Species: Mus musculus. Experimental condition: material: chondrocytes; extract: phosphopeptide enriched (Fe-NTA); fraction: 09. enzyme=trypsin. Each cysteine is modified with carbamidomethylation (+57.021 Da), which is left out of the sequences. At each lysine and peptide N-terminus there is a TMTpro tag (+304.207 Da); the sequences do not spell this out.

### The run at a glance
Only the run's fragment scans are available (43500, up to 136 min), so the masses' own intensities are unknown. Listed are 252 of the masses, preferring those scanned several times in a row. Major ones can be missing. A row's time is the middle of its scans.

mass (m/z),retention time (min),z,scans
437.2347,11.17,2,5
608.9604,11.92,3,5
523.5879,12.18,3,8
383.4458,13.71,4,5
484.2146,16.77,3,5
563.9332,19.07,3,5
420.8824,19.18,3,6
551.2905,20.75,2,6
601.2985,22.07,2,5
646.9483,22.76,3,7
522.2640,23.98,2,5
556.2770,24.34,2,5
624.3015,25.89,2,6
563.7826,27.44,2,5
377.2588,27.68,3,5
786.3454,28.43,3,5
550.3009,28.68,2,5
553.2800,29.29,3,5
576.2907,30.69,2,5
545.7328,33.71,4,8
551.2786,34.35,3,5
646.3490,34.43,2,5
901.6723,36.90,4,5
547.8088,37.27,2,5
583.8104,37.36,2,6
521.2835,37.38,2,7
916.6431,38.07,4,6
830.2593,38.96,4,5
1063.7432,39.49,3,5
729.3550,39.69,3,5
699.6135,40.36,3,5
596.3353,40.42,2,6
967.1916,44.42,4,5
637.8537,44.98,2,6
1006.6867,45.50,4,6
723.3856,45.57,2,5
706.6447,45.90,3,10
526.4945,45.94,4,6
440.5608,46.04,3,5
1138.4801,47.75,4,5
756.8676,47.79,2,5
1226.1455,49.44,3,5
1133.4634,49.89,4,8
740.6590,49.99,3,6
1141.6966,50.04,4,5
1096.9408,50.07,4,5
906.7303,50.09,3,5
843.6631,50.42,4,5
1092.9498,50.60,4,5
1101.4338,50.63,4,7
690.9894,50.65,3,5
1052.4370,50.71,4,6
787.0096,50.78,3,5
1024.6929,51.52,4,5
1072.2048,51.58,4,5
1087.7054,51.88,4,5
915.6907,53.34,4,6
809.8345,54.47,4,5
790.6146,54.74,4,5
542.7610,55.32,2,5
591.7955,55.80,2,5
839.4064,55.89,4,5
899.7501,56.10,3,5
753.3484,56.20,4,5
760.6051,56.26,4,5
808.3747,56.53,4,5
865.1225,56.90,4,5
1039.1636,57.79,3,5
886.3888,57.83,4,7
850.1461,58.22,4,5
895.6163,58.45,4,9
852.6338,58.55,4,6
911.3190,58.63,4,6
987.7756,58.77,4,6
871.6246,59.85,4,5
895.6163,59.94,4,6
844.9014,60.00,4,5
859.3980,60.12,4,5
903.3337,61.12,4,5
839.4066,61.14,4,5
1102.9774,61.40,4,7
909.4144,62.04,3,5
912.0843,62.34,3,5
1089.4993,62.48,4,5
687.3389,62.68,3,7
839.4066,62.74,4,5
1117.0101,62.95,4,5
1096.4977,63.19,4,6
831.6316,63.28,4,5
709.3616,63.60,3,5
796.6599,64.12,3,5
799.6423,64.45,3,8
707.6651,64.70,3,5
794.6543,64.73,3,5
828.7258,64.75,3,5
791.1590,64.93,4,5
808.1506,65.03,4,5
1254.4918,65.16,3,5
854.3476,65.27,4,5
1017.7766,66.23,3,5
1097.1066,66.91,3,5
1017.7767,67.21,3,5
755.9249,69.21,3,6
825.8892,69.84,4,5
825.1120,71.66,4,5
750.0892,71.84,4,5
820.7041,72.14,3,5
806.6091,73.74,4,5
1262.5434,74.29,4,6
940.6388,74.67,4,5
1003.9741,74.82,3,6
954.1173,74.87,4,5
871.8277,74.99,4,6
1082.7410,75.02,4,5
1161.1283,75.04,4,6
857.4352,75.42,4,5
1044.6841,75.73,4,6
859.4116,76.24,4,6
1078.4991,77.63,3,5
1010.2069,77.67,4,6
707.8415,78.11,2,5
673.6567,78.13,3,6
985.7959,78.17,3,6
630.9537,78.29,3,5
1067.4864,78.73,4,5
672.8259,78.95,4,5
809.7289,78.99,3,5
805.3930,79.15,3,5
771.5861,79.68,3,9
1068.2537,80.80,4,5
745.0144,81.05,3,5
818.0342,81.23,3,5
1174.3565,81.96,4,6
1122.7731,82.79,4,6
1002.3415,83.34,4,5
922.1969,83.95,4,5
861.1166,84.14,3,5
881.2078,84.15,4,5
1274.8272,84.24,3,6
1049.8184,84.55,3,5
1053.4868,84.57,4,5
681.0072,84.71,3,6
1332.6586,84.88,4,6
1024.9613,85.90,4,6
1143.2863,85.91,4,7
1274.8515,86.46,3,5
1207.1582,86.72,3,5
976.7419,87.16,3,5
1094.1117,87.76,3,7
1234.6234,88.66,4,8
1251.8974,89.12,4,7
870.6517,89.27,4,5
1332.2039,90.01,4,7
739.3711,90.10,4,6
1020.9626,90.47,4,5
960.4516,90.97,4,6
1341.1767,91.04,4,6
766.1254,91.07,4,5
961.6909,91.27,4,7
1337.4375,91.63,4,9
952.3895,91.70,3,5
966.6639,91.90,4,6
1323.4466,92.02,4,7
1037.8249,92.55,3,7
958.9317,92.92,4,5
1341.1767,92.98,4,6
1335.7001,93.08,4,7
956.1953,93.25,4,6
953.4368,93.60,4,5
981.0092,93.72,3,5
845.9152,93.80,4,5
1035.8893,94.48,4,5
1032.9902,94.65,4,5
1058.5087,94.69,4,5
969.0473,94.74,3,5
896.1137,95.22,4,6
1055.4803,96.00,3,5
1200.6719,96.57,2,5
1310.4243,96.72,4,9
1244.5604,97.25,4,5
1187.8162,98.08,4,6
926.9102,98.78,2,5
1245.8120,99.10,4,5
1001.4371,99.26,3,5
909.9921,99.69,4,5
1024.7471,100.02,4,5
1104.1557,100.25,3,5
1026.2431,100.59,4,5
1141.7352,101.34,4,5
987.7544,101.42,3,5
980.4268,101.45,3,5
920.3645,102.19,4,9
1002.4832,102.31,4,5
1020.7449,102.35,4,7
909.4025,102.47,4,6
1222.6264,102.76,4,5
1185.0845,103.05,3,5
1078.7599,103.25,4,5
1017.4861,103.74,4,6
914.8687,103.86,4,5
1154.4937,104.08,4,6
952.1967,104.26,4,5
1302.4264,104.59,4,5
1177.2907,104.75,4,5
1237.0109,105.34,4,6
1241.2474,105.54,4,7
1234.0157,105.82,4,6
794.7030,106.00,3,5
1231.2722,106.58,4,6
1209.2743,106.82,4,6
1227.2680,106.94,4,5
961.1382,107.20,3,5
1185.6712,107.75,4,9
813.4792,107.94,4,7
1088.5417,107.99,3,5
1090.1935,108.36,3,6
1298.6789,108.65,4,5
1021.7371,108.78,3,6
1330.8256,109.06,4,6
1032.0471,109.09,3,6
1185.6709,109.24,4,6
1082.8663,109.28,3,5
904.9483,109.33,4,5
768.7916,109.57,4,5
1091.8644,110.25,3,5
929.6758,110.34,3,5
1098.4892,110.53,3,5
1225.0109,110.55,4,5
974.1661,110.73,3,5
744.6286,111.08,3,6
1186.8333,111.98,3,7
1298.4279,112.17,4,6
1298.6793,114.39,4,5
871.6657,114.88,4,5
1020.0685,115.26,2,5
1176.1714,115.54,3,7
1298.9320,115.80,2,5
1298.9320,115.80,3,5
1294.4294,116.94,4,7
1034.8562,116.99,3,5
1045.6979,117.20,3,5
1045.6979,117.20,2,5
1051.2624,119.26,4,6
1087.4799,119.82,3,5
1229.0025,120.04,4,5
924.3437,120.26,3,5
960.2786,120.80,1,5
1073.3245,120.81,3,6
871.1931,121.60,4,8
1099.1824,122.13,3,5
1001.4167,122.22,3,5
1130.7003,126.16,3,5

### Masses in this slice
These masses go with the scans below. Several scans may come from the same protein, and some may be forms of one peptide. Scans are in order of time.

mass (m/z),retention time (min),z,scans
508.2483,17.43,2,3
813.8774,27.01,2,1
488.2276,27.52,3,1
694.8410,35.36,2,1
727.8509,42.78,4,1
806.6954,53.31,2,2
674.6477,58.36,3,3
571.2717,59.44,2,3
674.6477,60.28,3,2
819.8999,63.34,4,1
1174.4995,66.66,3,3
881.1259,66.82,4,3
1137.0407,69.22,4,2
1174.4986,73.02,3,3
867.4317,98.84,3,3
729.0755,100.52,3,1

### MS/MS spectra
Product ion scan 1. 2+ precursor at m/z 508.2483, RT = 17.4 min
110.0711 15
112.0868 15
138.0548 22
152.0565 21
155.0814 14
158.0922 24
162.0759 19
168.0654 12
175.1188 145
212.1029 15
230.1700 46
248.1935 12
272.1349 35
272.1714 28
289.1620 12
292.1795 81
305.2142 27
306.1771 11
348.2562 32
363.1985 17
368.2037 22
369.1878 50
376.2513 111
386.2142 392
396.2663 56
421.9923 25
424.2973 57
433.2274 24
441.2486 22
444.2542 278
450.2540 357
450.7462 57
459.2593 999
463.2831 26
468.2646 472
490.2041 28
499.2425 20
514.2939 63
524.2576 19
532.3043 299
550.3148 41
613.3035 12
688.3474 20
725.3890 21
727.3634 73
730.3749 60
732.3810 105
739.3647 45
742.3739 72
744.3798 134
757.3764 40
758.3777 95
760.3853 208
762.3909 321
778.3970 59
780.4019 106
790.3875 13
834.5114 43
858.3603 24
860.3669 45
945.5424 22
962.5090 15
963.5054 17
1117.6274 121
Candidates, best first:
- ASS[Phospho]PGGR - firm
Fragment assignments: 112.0868 is R-NH3 immonium, 158.0922 is y1-NH3, 175.1188 is y1, 212.1029 is internal-PGG, 272.1349 is y3-NH3, 289.1620 is y3, 305.2142 is whole tag, 348.2562 is a1, 368.2037 is y4-H2O, 369.1878 is y4-NH3, 376.2513 is b1, 386.2142 is y4, 459.2593 is p-H3PO4^2+, 463.2831 is b2, 499.2425 is p-H2O^2+, 532.3043 is b3-H3PO4

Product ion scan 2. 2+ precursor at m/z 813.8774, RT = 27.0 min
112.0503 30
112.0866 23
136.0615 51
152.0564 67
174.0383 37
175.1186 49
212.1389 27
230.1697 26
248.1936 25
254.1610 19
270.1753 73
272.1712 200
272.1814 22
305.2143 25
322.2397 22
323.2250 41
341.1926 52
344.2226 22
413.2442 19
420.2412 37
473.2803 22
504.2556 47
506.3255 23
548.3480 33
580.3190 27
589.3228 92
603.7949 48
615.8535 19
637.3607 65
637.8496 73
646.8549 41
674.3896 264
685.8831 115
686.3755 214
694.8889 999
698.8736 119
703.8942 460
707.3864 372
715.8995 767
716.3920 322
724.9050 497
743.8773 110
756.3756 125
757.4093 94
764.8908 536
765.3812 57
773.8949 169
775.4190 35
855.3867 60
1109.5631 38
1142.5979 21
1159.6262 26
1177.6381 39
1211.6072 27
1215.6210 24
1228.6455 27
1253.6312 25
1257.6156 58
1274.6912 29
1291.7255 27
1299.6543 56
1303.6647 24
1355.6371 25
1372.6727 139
Candidates, best first:
- SRGS[Phospho]PRYS[Phospho]PR - good
Fragment assignments: 112.0866 is R-NH3 immonium, 175.1186 is y1, 254.1610 is y2-H2O, 272.1712 is y2, 305.2143 is whole tag, 341.1926 is y3-H3PO4, 504.2556 is y4-H3PO4, 548.3480 is b2, 674.3896 is b4-H3PO4, 757.4093 is y6-H3PO4, 764.8908 is p-H3PO4^2+, 855.3867 is y6, 1257.6156 is b8-H3PO4

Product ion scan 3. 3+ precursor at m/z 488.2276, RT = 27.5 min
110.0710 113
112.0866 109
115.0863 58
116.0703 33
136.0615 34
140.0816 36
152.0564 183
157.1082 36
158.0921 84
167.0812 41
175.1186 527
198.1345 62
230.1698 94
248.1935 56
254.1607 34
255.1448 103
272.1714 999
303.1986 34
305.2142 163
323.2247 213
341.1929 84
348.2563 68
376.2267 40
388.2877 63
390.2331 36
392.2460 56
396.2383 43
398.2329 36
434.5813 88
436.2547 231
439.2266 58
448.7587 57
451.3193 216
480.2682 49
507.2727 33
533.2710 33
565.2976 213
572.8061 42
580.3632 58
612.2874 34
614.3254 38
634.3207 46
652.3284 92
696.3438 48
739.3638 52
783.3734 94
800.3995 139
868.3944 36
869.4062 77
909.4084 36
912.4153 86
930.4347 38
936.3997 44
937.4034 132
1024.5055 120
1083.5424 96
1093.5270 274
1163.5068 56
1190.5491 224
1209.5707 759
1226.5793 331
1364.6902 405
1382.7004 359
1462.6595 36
Candidates, best first:
- MESSERS[Phospho]PR - firm
Fragment assignments: 112.0866 is R-NH3 immonium, 157.1082 is y1-H2O, 158.0921 is y1-NH3, 175.1186 is y1, 254.1607 is y2-H2O, 255.1448 is y2-NH3, 272.1714 is y2, 305.2142 is whole tag, 341.1929 is y3-H3PO4, 436.2547 is b1, 565.2976 is b2, 634.3207 is b3-H2O, 652.3284 is b3, 739.3638 is b4, 800.3995 is y7-H3PO4, 1024.5055 is b6, 1093.5270 is b7-H3PO4, 1462.6595 is p

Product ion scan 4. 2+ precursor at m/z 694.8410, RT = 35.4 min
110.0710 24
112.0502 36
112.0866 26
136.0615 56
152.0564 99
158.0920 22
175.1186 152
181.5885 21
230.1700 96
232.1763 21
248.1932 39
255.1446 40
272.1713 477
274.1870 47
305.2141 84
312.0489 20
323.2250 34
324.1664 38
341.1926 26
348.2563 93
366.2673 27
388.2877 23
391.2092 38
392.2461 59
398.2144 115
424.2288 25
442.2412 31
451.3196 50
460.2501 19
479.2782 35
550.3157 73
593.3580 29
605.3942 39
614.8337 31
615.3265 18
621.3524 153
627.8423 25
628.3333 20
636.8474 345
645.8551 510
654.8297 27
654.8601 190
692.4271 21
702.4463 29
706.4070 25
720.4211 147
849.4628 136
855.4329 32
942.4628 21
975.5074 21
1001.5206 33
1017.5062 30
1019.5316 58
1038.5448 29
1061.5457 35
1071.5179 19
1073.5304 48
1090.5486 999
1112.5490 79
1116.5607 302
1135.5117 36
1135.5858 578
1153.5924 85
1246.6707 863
Candidates, best first:
- SSAAVETS[Phospho]PR - firm
Fragment assignments: 112.0866 is R-NH3 immonium, 158.0920 is y1-NH3, 175.1186 is y1, 255.1446 is y2-NH3, 272.1713 is y2, 305.2141 is whole tag, 341.1926 is y3-H3PO4, 392.2461 is b1, 442.2412 is y4-H3PO4, 479.2782 is b2, 550.3157 is b3, 593.3580 is a4, 621.3524 is b4, 645.8551 is p-H3PO4^2+, 692.4271 is a5, 720.4211 is b5, 849.4628 is b6, 1019.5316 is b8-H3PO4

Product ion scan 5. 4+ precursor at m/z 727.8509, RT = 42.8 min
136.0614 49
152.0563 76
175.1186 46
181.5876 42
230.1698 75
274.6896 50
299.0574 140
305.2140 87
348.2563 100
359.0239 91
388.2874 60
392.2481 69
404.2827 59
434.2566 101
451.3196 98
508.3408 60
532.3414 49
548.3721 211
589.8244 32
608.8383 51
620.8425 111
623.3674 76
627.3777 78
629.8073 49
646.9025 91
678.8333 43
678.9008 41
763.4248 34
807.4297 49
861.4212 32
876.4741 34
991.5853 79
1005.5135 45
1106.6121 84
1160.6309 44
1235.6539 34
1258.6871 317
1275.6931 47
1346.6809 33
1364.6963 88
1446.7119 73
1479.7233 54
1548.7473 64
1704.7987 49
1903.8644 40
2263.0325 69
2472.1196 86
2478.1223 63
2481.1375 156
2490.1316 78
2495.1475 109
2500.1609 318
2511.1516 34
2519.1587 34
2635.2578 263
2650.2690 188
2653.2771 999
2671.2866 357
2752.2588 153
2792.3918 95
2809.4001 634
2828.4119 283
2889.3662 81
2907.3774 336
Candidates, best first:
- VQSQEETRS[Phospho]DEEDRASEPK - fair
- VQSQEET[Phospho]RSDEEDRASEPK - speculative
Fragment assignments (first sequence): 274.6896 is y2^2+, 305.2140 is whole tag, 404.2827 is b1, 451.3196 is y1, 532.3414 is b2, 548.3721 is y2, 876.4741 is b5, 991.5853 is y6, 1005.5135 is b6, 1106.6121 is y7, 1235.6539 is y8, 1346.6809 is y9-H2O, 1364.6963 is y9, 1446.7119 is b10-H3PO4, 1479.7233 is y10, 1548.7473 is y11-H3PO4, 1704.7987 is b12-H3PO4, 1903.8644 is y13, 2263.0325 is b17-H3PO4

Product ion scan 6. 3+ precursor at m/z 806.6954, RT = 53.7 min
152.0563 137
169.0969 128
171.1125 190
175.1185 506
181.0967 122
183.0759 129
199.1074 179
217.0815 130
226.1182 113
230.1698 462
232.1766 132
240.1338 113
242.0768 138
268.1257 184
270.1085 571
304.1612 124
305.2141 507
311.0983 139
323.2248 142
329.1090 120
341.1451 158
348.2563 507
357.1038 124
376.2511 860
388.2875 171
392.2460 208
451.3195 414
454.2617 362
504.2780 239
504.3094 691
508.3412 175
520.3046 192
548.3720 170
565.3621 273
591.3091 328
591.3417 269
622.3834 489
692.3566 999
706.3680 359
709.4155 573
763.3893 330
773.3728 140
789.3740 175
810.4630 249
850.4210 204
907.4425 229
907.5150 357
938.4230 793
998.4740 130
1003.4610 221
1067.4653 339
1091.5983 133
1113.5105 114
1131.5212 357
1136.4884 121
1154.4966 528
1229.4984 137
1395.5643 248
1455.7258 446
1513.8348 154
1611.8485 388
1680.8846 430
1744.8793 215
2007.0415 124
Candidates, best first:
- SQS[Phospho]S[Phospho]DTEQPSPTSGGGK - tentative
- SQS[Phospho]SDT[Phospho]EQPSPTSGGGK - speculative
- SQSS[Phospho]DT[Phospho]EQPSPTSGGGK - speculative
Fragment assignments (first sequence): 305.2141 is whole tag, 392.2460 is b1, 451.3195 is y1, 454.2617 is y7^2+, 508.3412 is y2, 520.3046 is b2, 565.3621 is y3, 622.3834 is y4, 709.4155 is y5, 810.4630 is y6, 907.5150 is y7, 1091.5983 is y9, 1229.4984 is b8-H3PO4

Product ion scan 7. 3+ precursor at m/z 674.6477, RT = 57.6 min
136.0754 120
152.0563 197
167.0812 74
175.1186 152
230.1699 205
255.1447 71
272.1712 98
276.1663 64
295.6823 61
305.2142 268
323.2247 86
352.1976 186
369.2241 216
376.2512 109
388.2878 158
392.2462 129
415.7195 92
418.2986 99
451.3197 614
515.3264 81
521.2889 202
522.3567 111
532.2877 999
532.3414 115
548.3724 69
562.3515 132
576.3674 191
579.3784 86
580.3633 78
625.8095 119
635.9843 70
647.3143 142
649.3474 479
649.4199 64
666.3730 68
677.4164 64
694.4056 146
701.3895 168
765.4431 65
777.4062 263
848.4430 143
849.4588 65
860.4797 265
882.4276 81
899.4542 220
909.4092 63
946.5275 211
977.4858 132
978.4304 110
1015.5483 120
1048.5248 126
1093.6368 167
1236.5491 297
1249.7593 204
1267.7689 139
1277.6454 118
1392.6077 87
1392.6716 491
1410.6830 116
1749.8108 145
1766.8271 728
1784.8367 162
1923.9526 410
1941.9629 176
Candidates, best first:
- ARPTTDS[Phospho]FDDYPPR - firm
Fragment assignments: 136.0754 is Y immonium, 175.1186 is y1, 255.1447 is y2-NH3, 272.1712 is y2, 305.2142 is whole tag, 352.1976 is y3-NH3, 369.2241 is y3, 376.2512 is b1, 515.3264 is b2-NH3, 532.2877 is y4, 647.3143 is y5, 909.4092 is y7, 946.5275 is b6, 978.4304 is y8-H3PO4, 1015.5483 is b7-H3PO4, 1277.6454 is b9-H3PO4, 1392.6077 is y12-H3PO4, 1392.6716 is b10-H3PO4

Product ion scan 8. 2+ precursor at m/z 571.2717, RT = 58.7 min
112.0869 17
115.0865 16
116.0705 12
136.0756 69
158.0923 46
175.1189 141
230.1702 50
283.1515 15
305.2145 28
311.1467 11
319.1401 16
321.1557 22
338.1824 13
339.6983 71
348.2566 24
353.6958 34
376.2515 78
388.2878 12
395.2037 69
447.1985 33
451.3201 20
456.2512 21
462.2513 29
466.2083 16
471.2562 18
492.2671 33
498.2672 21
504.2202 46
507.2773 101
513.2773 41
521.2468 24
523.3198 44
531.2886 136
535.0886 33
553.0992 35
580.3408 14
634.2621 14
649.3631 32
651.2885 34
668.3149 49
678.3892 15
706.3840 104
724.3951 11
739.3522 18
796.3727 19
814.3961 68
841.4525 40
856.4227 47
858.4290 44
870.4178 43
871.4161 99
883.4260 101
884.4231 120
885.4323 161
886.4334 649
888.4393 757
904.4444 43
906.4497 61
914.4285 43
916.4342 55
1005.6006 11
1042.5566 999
Candidates, best first:
- AFGS[Phospho]GYR - good
Fragment assignments: 112.0869 is R-NH3 immonium, 136.0756 is Y immonium, 158.0923 is y1-NH3, 175.1189 is y1, 305.2145 is whole tag, 321.1557 is y2-NH3, 338.1824 is y2, 348.2566 is a1, 376.2515 is b1, 395.2037 is y3, 521.2468 is y5-H3PO4, 523.3198 is b2, 580.3408 is b3, 649.3631 is b4-H3PO4, 668.3149 is y6-H3PO4, 706.3840 is b5-H3PO4

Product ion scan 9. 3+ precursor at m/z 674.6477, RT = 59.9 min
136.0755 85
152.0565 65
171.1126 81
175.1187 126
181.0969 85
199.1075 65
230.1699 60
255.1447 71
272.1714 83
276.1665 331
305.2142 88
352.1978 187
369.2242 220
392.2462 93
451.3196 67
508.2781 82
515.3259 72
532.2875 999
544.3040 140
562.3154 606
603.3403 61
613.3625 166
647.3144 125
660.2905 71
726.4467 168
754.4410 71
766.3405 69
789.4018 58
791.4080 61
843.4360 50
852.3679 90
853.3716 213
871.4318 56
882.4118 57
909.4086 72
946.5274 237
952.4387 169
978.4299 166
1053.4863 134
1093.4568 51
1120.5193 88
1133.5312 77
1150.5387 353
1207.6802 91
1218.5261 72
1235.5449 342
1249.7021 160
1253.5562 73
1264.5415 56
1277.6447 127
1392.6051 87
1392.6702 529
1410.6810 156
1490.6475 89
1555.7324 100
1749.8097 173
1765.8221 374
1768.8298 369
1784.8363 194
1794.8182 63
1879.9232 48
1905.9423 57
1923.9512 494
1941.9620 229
The same precursor as scan 7, but 2 min later. Shared peaks include that scan's b6, y1, y2, y3, y4, y5 and y7.
Candidates, best first:
- ARPTTDS[Phospho]FDDYPPR - firm
Fragment assignments: 136.0755 is Y immonium, 175.1187 is y1, 255.1447 is y2-NH3, 272.1714 is y2, 305.2142 is whole tag, 352.1978 is y3-NH3, 369.2242 is y3, 508.2781 is b7-H3PO4^2+, 515.3259 is b2-NH3, 532.2875 is y4, 647.3144 is y5, 909.4086 is y7, 946.5274 is b6, 978.4299 is y8-H3PO4, 1093.4568 is y9-H3PO4, 1277.6447 is b9-H3PO4, 1392.6051 is y12-H3PO4, 1392.6702 is b10-H3PO4, 1490.6475 is b10, 1555.7324 is b11-H3PO4

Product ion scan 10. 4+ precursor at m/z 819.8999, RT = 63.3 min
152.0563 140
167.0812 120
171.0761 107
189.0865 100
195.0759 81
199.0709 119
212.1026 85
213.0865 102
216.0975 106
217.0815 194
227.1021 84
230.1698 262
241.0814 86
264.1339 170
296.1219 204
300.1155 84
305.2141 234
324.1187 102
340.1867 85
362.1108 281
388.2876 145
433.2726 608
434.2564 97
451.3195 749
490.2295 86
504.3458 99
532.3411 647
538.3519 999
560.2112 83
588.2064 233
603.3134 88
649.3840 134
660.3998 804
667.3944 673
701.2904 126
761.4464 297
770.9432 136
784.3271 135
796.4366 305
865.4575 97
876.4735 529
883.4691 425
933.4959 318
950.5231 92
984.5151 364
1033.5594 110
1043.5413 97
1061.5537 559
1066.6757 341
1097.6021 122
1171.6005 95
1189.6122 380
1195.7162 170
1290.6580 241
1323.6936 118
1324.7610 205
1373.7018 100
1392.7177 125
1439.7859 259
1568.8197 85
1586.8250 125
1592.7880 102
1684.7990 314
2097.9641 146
Candidates, best first:
- QVQTDGQQTSQSPPS[Phospho]PELTSEESK - good
Fragment assignments: 171.0761 is internal-TS-H2O, 189.0865 is internal-TS, 199.0709 is internal-TD-H2O, 216.0975 is internal-SQ, 217.0815 is internal-TD, 227.1021 is internal-PE, 305.2141 is whole tag, 340.1867 is internal-PEL, 362.1108 is internal-PPS[Phospho], 433.2726 is b1, 451.3195 is y1, 504.3458 is a2, 532.3411 is b2, 538.3519 is y2, 588.2064 is internal-PPS[Phospho]PE, 649.3840 is y3-H2O, 660.3998 is b3, 667.3944 is y3, 701.2904 is internal-PPS[Phospho]PEL, 761.4464 is b4, 796.4366 is y4, 865.4575 is y5-H2O, 876.4735 is b5, 883.4691 is y5, 933.4959 is b6, 984.5151 is y6, 1033.5594 is a7, 1043.5413 is b7-H2O, 1061.5537 is b7, 1097.6021 is y7, 1171.6005 is b8-H2O, 1189.6122 is b8, 1290.6580 is b9, 1323.6936 is y9, 1392.7177 is y10-H3PO4, 1586.8250 is y12-H3PO4, 1592.7880 is b12, 1684.7990 is y12

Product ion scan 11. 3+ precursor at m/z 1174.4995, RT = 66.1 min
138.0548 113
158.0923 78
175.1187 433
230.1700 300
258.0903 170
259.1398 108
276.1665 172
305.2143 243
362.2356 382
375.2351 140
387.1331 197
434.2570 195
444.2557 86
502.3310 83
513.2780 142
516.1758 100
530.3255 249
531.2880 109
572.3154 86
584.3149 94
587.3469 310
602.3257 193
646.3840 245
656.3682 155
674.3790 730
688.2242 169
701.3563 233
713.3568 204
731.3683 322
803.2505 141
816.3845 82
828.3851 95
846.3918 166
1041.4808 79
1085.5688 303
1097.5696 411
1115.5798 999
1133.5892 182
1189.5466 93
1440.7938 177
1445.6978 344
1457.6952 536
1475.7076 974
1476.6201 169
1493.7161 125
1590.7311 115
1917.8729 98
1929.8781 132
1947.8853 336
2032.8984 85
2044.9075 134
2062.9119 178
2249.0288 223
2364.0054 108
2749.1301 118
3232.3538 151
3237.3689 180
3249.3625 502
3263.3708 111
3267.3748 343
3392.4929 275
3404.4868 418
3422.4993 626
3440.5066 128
Candidates, best first:
- GPAGSPCEEGDDVEEDGTSDLRDEASS[Phospho]VTR - good
- GPAGSPCEEGDDVEEDGTSDLRDEAS[Phospho]SVTR - speculative
Fragment assignments (first sequence): 158.0923 is y1-NH3, 175.1187 is y1, 258.0903 is internal-PC, 259.1398 is y2-NH3, 276.1665 is y2, 305.2143 is whole tag, 362.2356 is b1, 375.2351 is y3, 387.1331 is internal-PCE, 444.2557 is y4-H3PO4, 502.3310 is a3, 516.1758 is internal-PCEE, 530.3255 is b3, 531.2880 is y5-H3PO4, 587.3469 is b4, 602.3257 is y6-H3PO4, 646.3840 is a5, 656.3682 is b5-H2O, 674.3790 is b5, 688.2242 is internal-PCEEGD, 731.3683 is y7-H3PO4, 846.3918 is y8-H3PO4, 1115.5798 is y10-H3PO4, 1189.5466 is b9, 1475.7076 is y14-H3PO4, 1476.6201 is b12, 1590.7311 is y15-H3PO4, 1947.8853 is y18-H3PO4, 2062.9119 is y19-H3PO4, 2364.0054 is y22-H3PO4

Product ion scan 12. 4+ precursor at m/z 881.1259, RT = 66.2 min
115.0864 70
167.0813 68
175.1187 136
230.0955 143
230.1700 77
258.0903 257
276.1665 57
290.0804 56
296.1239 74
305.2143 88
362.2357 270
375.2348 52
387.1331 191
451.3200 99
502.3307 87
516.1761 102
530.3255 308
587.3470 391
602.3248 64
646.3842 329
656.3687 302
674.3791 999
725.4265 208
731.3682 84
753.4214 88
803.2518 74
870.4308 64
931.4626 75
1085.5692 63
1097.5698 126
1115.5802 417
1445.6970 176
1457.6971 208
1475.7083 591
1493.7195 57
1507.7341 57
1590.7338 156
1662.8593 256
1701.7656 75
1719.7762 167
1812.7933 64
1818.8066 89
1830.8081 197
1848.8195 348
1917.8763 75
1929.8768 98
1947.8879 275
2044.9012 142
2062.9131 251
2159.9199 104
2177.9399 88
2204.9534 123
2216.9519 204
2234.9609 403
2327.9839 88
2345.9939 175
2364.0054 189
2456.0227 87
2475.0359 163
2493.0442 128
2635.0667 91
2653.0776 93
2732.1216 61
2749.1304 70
The same neutral mass as scan 11, at another charge and at about the same time. Shared peaks include scan 11's b1, b3, b4, b5, y1, y2 and y3.
Candidates, best first:
- GPAGSPCEEGDDVEEDGTSDLRDEASS[Phospho]VTR - tentative
- GPAGSPCEEGDDVEEDGTSDLRDEAS[Phospho]SVTR - tentative
Fragment assignments (first sequence): 175.1187 is y1, 230.0955 is internal-PC-CO, 258.0903 is internal-PC, 276.1665 is y2, 290.0804 is internal-CE, 305.2143 is whole tag, 362.2357 is b1, 375.2348 is y3, 387.1331 is internal-PCE, 502.3307 is a3, 516.1761 is internal-PCEE, 530.3255 is b3, 587.3470 is b4, 602.3248 is y6-H3PO4, 646.3842 is a5, 656.3687 is b5-H2O, 674.3791 is b5, 731.3682 is y7-H3PO4, 753.4214 is b6-H2O, 931.4626 is b7, 1115.5802 is y10-H3PO4, 1475.7083 is y14-H3PO4, 1590.7338 is y15-H3PO4, 1719.7762 is y16-H3PO4, 1848.8195 is y17-H3PO4, 1947.8879 is y18-H3PO4, 2062.9131 is y19-H3PO4, 2177.9399 is y20-H3PO4, 2234.9609 is y21-H3PO4, 2364.0054 is y22-H3PO4, 2493.0442 is y23-H3PO4, 2653.0776 is y24-H3PO4

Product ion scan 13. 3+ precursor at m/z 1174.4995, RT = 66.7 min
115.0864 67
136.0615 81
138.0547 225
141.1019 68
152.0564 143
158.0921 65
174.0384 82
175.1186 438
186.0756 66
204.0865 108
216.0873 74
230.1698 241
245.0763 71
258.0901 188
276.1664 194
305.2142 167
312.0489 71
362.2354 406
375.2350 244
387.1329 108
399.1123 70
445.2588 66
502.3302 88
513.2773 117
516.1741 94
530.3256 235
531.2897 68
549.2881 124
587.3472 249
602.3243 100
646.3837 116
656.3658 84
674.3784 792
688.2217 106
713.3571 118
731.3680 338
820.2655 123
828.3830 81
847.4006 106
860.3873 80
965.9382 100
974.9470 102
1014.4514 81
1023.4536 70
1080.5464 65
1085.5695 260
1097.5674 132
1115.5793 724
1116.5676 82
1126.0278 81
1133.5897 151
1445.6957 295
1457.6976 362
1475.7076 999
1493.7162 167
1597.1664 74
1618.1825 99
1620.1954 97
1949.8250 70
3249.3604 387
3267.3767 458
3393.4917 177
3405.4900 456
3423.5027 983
The same precursor as scan 11. Recurring here: that scan's b1, b3, b4, b5, y1, y2 and y3.
Candidates, best first:
- GPAGSPCEEGDDVEEDGTSDLRDEASS[Phospho]VTR - tentative
- GPAGSPCEEGDDVEEDGTSDLRDEAS[Phospho]SVTR - speculative
Fragment assignments (first sequence): 158.0921 is y1-NH3, 175.1186 is y1, 245.0763 is internal-ED, 258.0901 is internal-PC, 276.1664 is y2, 305.2142 is whole tag, 362.2354 is b1, 375.2350 is y3, 387.1329 is internal-PCE, 502.3302 is a3, 516.1741 is internal-PCEE, 530.3256 is b3, 531.2897 is y5-H3PO4, 587.3472 is b4, 602.3243 is y6-H3PO4, 646.3837 is a5, 656.3658 is b5-H2O, 674.3784 is b5, 688.2217 is internal-PCEEGD, 731.3680 is y7-H3PO4, 860.3873 is y16-H3PO4^2+, 1115.5793 is y10-H3PO4, 1475.7076 is y14-H3PO4

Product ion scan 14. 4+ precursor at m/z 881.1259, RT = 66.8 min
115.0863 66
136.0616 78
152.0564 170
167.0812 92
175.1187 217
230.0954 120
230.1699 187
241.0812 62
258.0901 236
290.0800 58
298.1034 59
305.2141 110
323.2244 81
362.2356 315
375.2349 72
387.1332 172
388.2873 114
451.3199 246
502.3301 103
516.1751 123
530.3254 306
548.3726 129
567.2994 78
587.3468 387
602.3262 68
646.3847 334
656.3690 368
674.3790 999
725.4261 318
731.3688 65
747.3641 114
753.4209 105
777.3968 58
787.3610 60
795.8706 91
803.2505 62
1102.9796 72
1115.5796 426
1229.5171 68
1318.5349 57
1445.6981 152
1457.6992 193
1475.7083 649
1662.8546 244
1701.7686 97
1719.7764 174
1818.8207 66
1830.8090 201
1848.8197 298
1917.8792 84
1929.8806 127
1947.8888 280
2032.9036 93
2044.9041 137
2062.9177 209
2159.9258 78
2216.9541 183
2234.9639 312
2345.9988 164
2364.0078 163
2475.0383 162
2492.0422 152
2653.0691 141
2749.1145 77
The same neutral mass as scan 11, in a different charge state. The peaks in common include scan 11's b1, b3, b4, b5, y1 and y3.
Candidates, best first:
- GPAGSPCEEGDDVEEDGTSDLRDEASS[Phospho]VTR - tentative
- GPAGSPCEEGDDVEEDGTSDLRDEAS[Phospho]SVTR - tentative
Fragment assignments (first sequence): 175.1187 is y1, 230.0954 is internal-PC-CO, 258.0901 is internal-PC, 290.0800 is internal-CE, 305.2141 is whole tag, 362.2356 is b1, 375.2349 is y3, 387.1332 is internal-PCE, 502.3301 is a3, 516.1751 is internal-PCEE, 530.3254 is b3, 587.3468 is b4, 602.3262 is y6-H3PO4, 646.3847 is a5, 656.3690 is b5-H2O, 674.3790 is b5, 731.3688 is y7-H3PO4, 753.4209 is b6-H2O, 795.8706 is y15-H3PO4^2+, 1115.5796 is y10-H3PO4, 1475.7083 is y14-H3PO4, 1719.7764 is y16-H3PO4, 1848.8197 is y17-H3PO4, 1947.8888 is y18-H3PO4, 2062.9177 is y19-H3PO4, 2234.9639 is y21-H3PO4, 2364.0078 is y22-H3PO4, 2653.0691 is y24-H3PO4

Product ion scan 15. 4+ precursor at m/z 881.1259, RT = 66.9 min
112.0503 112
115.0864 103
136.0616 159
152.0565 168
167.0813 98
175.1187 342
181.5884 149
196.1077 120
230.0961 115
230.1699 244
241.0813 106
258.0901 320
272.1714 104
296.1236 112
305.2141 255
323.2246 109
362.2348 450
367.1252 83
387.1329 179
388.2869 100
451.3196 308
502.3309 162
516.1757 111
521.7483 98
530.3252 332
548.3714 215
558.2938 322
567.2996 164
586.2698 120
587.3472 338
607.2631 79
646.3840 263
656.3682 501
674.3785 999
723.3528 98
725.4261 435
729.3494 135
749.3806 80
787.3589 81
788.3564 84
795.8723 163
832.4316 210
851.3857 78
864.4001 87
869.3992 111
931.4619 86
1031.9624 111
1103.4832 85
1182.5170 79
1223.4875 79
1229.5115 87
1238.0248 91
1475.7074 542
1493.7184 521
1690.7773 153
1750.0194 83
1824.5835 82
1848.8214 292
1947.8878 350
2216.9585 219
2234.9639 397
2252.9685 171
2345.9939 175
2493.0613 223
Same neutral mass as scan 11, at another charge. A modification may sit on another residue here, which would move the fragments between the two sites. Recurring here: that scan's b1, b3, b4, b5 and y1.
Candidates, best first:
- GPAGSPCEEGDDVEEDGTS[Phospho]DLRDEASSVTR - tentative
- GPAGSPCEEGDDVEEDGT[Phospho]SDLRDEASSVTR - tentative
Fragment assignments (first sequence): 175.1187 is y1, 230.0961 is internal-PC-CO, 258.0901 is internal-PC, 305.2141 is whole tag, 362.2348 is b1, 387.1329 is internal-PCE, 502.3309 is a3, 516.1757 is internal-PCEE, 530.3252 is b3, 558.2938 is y10-H2O^2+, 567.2996 is y10^2+, 587.3472 is b4, 646.3840 is a5, 656.3682 is b5-H2O, 674.3785 is b5, 749.3806 is y7, 795.8723 is y15-H3PO4^2+, 864.4001 is y8, 931.4619 is b7, 1031.9624 is y19-H3PO4^2+, 1182.5170 is y22-H3PO4^2+, 1475.7074 is y14-H3PO4, 1848.8214 is y17-H3PO4, 1947.8878 is y18-H3PO4, 2234.9639 is y21-H3PO4, 2493.0613 is y23-H3PO4

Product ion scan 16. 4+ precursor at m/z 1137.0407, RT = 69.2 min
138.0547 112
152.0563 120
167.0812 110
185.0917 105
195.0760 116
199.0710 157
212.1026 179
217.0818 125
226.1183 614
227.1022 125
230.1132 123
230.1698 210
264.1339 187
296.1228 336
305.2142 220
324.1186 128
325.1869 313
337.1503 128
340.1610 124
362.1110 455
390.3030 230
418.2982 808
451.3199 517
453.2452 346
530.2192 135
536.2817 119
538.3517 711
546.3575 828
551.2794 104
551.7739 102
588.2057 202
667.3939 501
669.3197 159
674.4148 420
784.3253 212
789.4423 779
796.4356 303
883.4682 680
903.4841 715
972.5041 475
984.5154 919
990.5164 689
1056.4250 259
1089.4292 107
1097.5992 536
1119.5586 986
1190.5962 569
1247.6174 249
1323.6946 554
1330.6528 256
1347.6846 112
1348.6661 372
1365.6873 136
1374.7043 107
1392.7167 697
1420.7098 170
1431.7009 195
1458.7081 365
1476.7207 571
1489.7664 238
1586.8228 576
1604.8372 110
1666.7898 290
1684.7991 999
Against scan 10, the neutral mass is about 1268.56 Da heavier. The peaks in common include that scan's y2, y3, y4, y5, y6, y7, y9 and y12.
Candidates, best first:
- IQQDNSEAGTQPQVQTDGQQTSQSPPS[Phospho]PELTSEESK - good
Fragment assignments: 167.0812 is internal-SP-H2O, 185.0917 is internal-SP, 199.0710 is internal-SE-H2O, 212.1026 is internal-TQ-H2O, 217.0818 is internal-SE, 226.1183 is internal-QP, 227.1022 is internal-PE, 230.1132 is internal-TQ, 305.2142 is whole tag, 325.1869 is internal-PQV, 362.1110 is internal-PPS[Phospho], 390.3030 is a1, 418.2982 is b1, 451.3199 is y1, 453.2452 is internal-QPQV, 538.3517 is y2, 546.3575 is b2, 588.2057 is internal-PPS[Phospho]PE, 667.3939 is y3, 669.3197 is internal-PQVQTD, 674.4148 is b3, 789.4423 is b4, 796.4356 is y4, 883.4682 is y5, 903.4841 is b5, 972.5041 is b6-H2O, 984.5154 is y6, 990.5164 is b6, 1097.5992 is y7, 1119.5586 is b7, 1190.5962 is b8, 1247.6174 is b9, 1323.6946 is y9, 1330.6528 is b10-H2O, 1348.6661 is b10, 1392.7167 is y10-H3PO4, 1458.7081 is b11-H2O, 1476.7207 is b11, 1489.7664 is y11-H3PO4, 1586.8228 is y12-H3PO4, 1666.7898 is y12-H2O, 1684.7991 is y12

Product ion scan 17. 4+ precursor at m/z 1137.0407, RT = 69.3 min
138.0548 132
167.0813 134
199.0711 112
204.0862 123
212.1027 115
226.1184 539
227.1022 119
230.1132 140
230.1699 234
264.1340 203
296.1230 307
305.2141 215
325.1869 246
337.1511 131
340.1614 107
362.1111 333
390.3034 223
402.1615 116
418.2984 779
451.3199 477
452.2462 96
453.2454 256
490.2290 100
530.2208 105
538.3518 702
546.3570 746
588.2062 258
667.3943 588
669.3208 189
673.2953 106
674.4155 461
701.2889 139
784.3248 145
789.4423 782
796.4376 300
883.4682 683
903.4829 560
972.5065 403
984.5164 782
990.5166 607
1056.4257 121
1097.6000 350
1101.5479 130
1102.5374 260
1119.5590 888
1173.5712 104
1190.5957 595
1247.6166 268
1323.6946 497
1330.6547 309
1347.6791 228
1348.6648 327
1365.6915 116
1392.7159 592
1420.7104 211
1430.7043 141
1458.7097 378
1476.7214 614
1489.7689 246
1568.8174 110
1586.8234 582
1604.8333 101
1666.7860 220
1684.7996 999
Same precursor as scan 16 and at about the same time. Recurring here: that scan's y2, y3, y4, y5, y6, y7, y9 and y12.
Candidates, best first:
- IQQDNSEAGTQPQVQTDGQQTSQSPPS[Phospho]PELTSEESK - good
Fragment assignments: 212.1027 is internal-TQ-H2O, 226.1184 is internal-QP, 227.1022 is internal-PE, 230.1132 is internal-TQ, 305.2141 is whole tag, 325.1869 is internal-PQV, 362.1111 is internal-PPS[Phospho], 390.3034 is a1, 402.1615 is internal-NSEA, 418.2984 is b1, 451.3199 is y1, 453.2454 is internal-QPQV, 538.3518 is y2, 546.3570 is b2, 588.2062 is internal-PPS[Phospho]PE, 667.3943 is y3, 669.3208 is internal-PQVQTD, 674.4155 is b3, 701.2889 is internal-PPS[Phospho]PEL, 789.4423 is b4, 796.4376 is y4, 883.4682 is y5, 903.4829 is b5, 972.5065 is b6-H2O, 984.5164 is y6, 990.5166 is b6, 1097.6000 is y7, 1101.5479 is b7-H2O, 1102.5374 is b7-NH3, 1119.5590 is b7, 1173.5712 is b8-NH3, 1190.5957 is b8, 1247.6166 is b9, 1323.6946 is y9, 1330.6547 is b10-H2O, 1348.6648 is b10, 1392.7159 is y10-H3PO4, 1458.7097 is b11-H2O, 1476.7214 is b11, 1489.7689 is y11-H3PO4, 1586.8234 is y12-H3PO4, 1666.7860 is y12-H2O, 1684.7996 is y12

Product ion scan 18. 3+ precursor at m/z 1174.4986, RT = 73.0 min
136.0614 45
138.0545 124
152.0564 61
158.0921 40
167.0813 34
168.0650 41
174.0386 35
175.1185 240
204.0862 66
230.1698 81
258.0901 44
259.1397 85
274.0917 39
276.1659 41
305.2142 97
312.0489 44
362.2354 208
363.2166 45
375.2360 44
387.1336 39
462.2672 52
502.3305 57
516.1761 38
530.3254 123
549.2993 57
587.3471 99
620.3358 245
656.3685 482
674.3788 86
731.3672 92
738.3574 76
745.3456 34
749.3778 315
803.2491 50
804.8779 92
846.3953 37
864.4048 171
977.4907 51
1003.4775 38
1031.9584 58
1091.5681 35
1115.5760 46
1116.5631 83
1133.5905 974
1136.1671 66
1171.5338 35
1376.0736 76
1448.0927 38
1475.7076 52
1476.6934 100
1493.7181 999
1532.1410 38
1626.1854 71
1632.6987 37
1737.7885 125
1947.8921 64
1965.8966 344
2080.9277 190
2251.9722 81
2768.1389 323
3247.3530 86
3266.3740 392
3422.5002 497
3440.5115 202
Same precursor as scan 11, but 7 min later. A modification may sit on another residue here, which would move the fragments between the two sites. Shared peaks include that scan's b1, b3, b4, y1, y2 and y3.
Candidates, best first:
- GPAGS[Phospho]PCEEGDDVEEDGTSDLRDEASSVTR - firm
Fragment assignments: 158.0921 is y1-NH3, 175.1185 is y1, 258.0901 is internal-PC, 259.1397 is y2-NH3, 276.1659 is y2, 305.2142 is whole tag, 362.2354 is b1, 375.2360 is y3, 387.1336 is internal-PCE, 462.2672 is y4, 502.3305 is a3, 516.1761 is internal-PCEE, 530.3254 is b3, 549.2993 is y5, 587.3471 is b4, 620.3358 is y6, 656.3685 is b5-H3PO4, 731.3672 is y7-H2O, 738.3574 is y14-H2O^2+, 749.3778 is y7, 804.8779 is y15^2+, 846.3953 is y8-H2O, 864.4048 is y8, 1003.4775 is y9-NH3, 1031.9584 is y19-H2O^2+, 1115.5760 is y10-H2O, 1116.5631 is y10-NH3, 1133.5905 is y10, 1171.5338 is b9-H3PO4, 1376.0736 is y25-NH3^2+, 1475.7076 is y14-H2O, 1476.6934 is y14-NH3, 1493.7181 is y14, 1737.7885 is y16, 1947.8921 is y18-H2O, 1965.8966 is y18, 2080.9277 is y19, 2768.1389 is y25

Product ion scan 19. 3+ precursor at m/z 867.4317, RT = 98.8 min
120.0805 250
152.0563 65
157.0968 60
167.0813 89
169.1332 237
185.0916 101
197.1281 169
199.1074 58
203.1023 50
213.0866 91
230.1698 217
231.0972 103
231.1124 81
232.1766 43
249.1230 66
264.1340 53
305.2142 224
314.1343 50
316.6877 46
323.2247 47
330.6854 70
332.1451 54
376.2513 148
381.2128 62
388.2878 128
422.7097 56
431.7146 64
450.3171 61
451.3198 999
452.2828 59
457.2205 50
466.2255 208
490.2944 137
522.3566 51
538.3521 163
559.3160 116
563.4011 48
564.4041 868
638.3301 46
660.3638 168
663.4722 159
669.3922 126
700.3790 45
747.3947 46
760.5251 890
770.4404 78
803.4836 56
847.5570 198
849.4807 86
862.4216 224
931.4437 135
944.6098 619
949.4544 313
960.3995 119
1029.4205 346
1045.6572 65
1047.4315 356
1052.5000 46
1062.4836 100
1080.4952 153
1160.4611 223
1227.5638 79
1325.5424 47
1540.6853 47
Candidates, best first:
- ANS[Phospho]TSDSMFTETPSPVLK - fair
- ANST[Phospho]SDSMFTETPSPVLK - speculative
Fragment assignments (first sequence): 120.0805 is F immonium, 157.0968 is internal-PS-CO, 167.0813 is internal-PS-H2O, 169.1332 is internal-PV-CO, 185.0916 is internal-PS, 197.1281 is internal-PV, 199.1074 is internal-TP, 203.1023 is internal-TE-CO, 213.0866 is internal-TE-H2O, 231.0972 is internal-TE, 231.1124 is internal-FT-H2O, 249.1230 is internal-FT, 305.2142 is whole tag, 314.1343 is internal-TET-H2O, 332.1451 is internal-TET, 376.2513 is b1, 381.2128 is internal-PSPV, 451.3198 is y1, 490.2944 is b2, 559.3160 is b3-H3PO4, 564.4041 is y2, 660.3638 is b4-H3PO4, 663.4722 is y3, 747.3947 is b5-H3PO4, 760.5251 is y4, 847.5570 is y5, 862.4216 is b6-H3PO4, 944.6098 is y6, 949.4544 is b7-H3PO4, 960.3995 is b6, 1029.4205 is b7-H2O, 1045.6572 is y7, 1047.4315 is b7, 1080.4952 is b8-H3PO4, 1160.4611 is b8-H2O, 1227.5638 is b9-H3PO4, 1325.5424 is b9

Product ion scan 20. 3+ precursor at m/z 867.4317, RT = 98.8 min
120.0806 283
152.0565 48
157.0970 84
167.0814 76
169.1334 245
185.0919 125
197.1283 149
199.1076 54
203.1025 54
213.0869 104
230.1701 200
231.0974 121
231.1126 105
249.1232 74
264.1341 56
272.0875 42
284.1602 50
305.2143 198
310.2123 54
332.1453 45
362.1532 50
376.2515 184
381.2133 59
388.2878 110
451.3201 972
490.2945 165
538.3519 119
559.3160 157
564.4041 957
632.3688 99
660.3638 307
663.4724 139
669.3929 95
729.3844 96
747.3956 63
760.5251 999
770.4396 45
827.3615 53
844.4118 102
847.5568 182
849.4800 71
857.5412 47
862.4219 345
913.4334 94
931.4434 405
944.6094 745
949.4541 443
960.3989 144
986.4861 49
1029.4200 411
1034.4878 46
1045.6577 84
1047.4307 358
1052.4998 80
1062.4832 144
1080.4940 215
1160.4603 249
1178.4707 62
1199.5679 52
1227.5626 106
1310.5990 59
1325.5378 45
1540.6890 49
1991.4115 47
Candidates, best first:
- ANS[Phospho]TSDSMFTETPSPVLK - good
- ANST[Phospho]SDSMFTETPSPVLK - speculative
Fragment assignments (first sequence): 120.0806 is F immonium, 157.0970 is internal-PS-CO, 167.0814 is internal-PS-H2O, 169.1334 is internal-PV-CO, 185.0919 is internal-PS, 197.1283 is internal-PV, 199.1076 is internal-TP, 203.1025 is internal-TE-CO, 213.0869 is internal-TE-H2O, 231.0974 is internal-TE, 231.1126 is internal-FT-H2O, 249.1232 is internal-FT, 284.1602 is internal-SPV, 305.2143 is whole tag, 310.2123 is internal-PVL, 332.1453 is internal-TET, 376.2515 is b1, 381.2133 is internal-PSPV, 451.3201 is y1, 490.2945 is b2, 559.3160 is b3-H3PO4, 564.4041 is y2, 660.3638 is b4-H3PO4, 663.4724 is y3, 747.3956 is b5-H3PO4, 760.5251 is y4, 827.3615 is b5-H2O, 847.5568 is y5, 862.4219 is b6-H3PO4, 944.6094 is y6, 949.4541 is b7-H3PO4, 960.3989 is b6, 1029.4200 is b7-H2O, 1045.6577 is y7, 1047.4307 is b7, 1080.4940 is b8-H3PO4, 1160.4603 is b8-H2O, 1178.4707 is b8, 1227.5626 is b9-H3PO4, 1325.5378 is b9

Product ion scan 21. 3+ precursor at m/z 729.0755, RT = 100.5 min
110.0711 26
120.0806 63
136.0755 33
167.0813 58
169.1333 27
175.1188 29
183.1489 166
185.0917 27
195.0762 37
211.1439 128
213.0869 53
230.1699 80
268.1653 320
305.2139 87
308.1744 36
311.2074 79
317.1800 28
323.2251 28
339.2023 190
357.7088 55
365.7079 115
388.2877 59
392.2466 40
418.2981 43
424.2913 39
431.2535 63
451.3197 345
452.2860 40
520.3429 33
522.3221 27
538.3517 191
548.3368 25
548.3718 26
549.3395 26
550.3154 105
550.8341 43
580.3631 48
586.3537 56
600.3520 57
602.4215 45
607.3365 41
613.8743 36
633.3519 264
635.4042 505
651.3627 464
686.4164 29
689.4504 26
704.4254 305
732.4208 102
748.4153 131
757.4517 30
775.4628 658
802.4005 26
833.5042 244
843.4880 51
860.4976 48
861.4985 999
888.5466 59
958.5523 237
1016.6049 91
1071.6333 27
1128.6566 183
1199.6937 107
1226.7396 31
Candidates, best first:
- SGTTPLPLGAIAS[Phospho]PSK - firm
Fragment assignments: 167.0813 is internal-PS-H2O, 183.1489 is internal-PL-CO, 185.0917 is internal-PS, 211.1439 is internal-PL, 268.1653 is internal-PLG, 305.2139 is whole tag, 339.2023 is internal-PLGA, 392.2466 is b1, 431.2535 is b2-H2O, 451.3197 is y1, 452.2860 is internal-PLGAI, 520.3429 is y2-H2O, 522.3221 is a3, 538.3517 is y2, 549.3395 is internal-PLPLGA, 550.3154 is b3, 613.8743 is y10-H3PO4^2+, 633.3519 is b4-H2O, 635.4042 is y3, 651.3627 is b4, 704.4254 is y4-H3PO4, 748.4153 is b5, 775.4628 is y5-H3PO4, 802.4005 is y4, 833.5042 is a6, 843.4880 is b6-H2O, 861.4985 is b6, 888.5466 is y6-H3PO4, 958.5523 is b7, 1016.6049 is y8-H3PO4, 1071.6333 is b8, 1128.6566 is b9, 1199.6937 is b10, 1226.7396 is y10-H3PO4

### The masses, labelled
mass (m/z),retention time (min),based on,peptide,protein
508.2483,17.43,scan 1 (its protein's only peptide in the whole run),ASS[Phospho]PGGR,Fam53b (or a close relative) (rests on one peptide)
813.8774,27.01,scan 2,SRGS[Phospho]PRYS[Phospho]PR,Srsf1
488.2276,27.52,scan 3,MESSERS[Phospho]PR,Plekhg3
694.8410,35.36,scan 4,SSAAVETS[Phospho]PR,Plekhg3
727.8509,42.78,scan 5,VQSQEETRS[Phospho]DEEDRASEPK (site uncertain),Zc3h18
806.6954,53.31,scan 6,SQS[Phospho]S[Phospho]DTEQPSPTSGGGK (site uncertain),Eif4b
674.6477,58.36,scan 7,ARPTTDS[Phospho]FDDYPPR,Eif4b
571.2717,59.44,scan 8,AFGS[Phospho]GYR,Eif4b
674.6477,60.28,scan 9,ARPTTDS[Phospho]FDDYPPR,Eif4b
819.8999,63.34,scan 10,QVQTDGQQTSQSPPS[Phospho]PELTSEESK,Hsph1
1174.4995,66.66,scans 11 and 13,GPAGSPCEEGDDVEEDGTSDLRDEASS[Phospho]VTR (site uncertain),Zc3h18
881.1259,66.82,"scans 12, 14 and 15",GPAGSPCEEGDDVEEDGTS[Phospho]DLRDEASSVTR (site uncertain),Zc3h18
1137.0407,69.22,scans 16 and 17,IQQDNSEAGTQPQVQTDGQQTSQSPPS[Phospho]PELTSEESK,Hsph1
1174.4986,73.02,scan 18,GPAGS[Phospho]PCEEGDDVEEDGTSDLRDEASSVTR,Zc3h18
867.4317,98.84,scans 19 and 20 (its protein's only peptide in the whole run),ANS[Phospho]TSDSMFTETPSPVLK (site uncertain),Cdc42ep3 (rests on one peptide)
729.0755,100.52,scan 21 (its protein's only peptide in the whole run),SGTTPLPLGAIAS[Phospho]PSK,Znf385b (rests on one peptide)

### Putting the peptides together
- Scans 3 and 4: 2 peptides of Pleckstrin homology domain-containing family G member 3 (Plekhg3, Q4VAC9). These scans cover residues 941-949 and 1122-1131 of its 1341 residues.
- Scans 5, 11, 12, 13, 14, 15 and 18: 2 peptides of Zinc finger CCCH domain-containing protein 18 (Zc3h18, Q0P678). These scans cover residues 56-74 and 88-117 of its 948 residues.
- Scans 6, 7, 8 and 9: 3 peptides of Eukaryotic translation initiation factor 4B (Eif4b, Q8BGD9). These scans cover residues 201-214, 280-286 and 495-511 of its 611 residues.
- Scans 10, 16 and 17: 2 peptides of Heat shock protein 105 kDa (Hsph1, Q61699). These scans cover residues 532-567 of its 858 residues.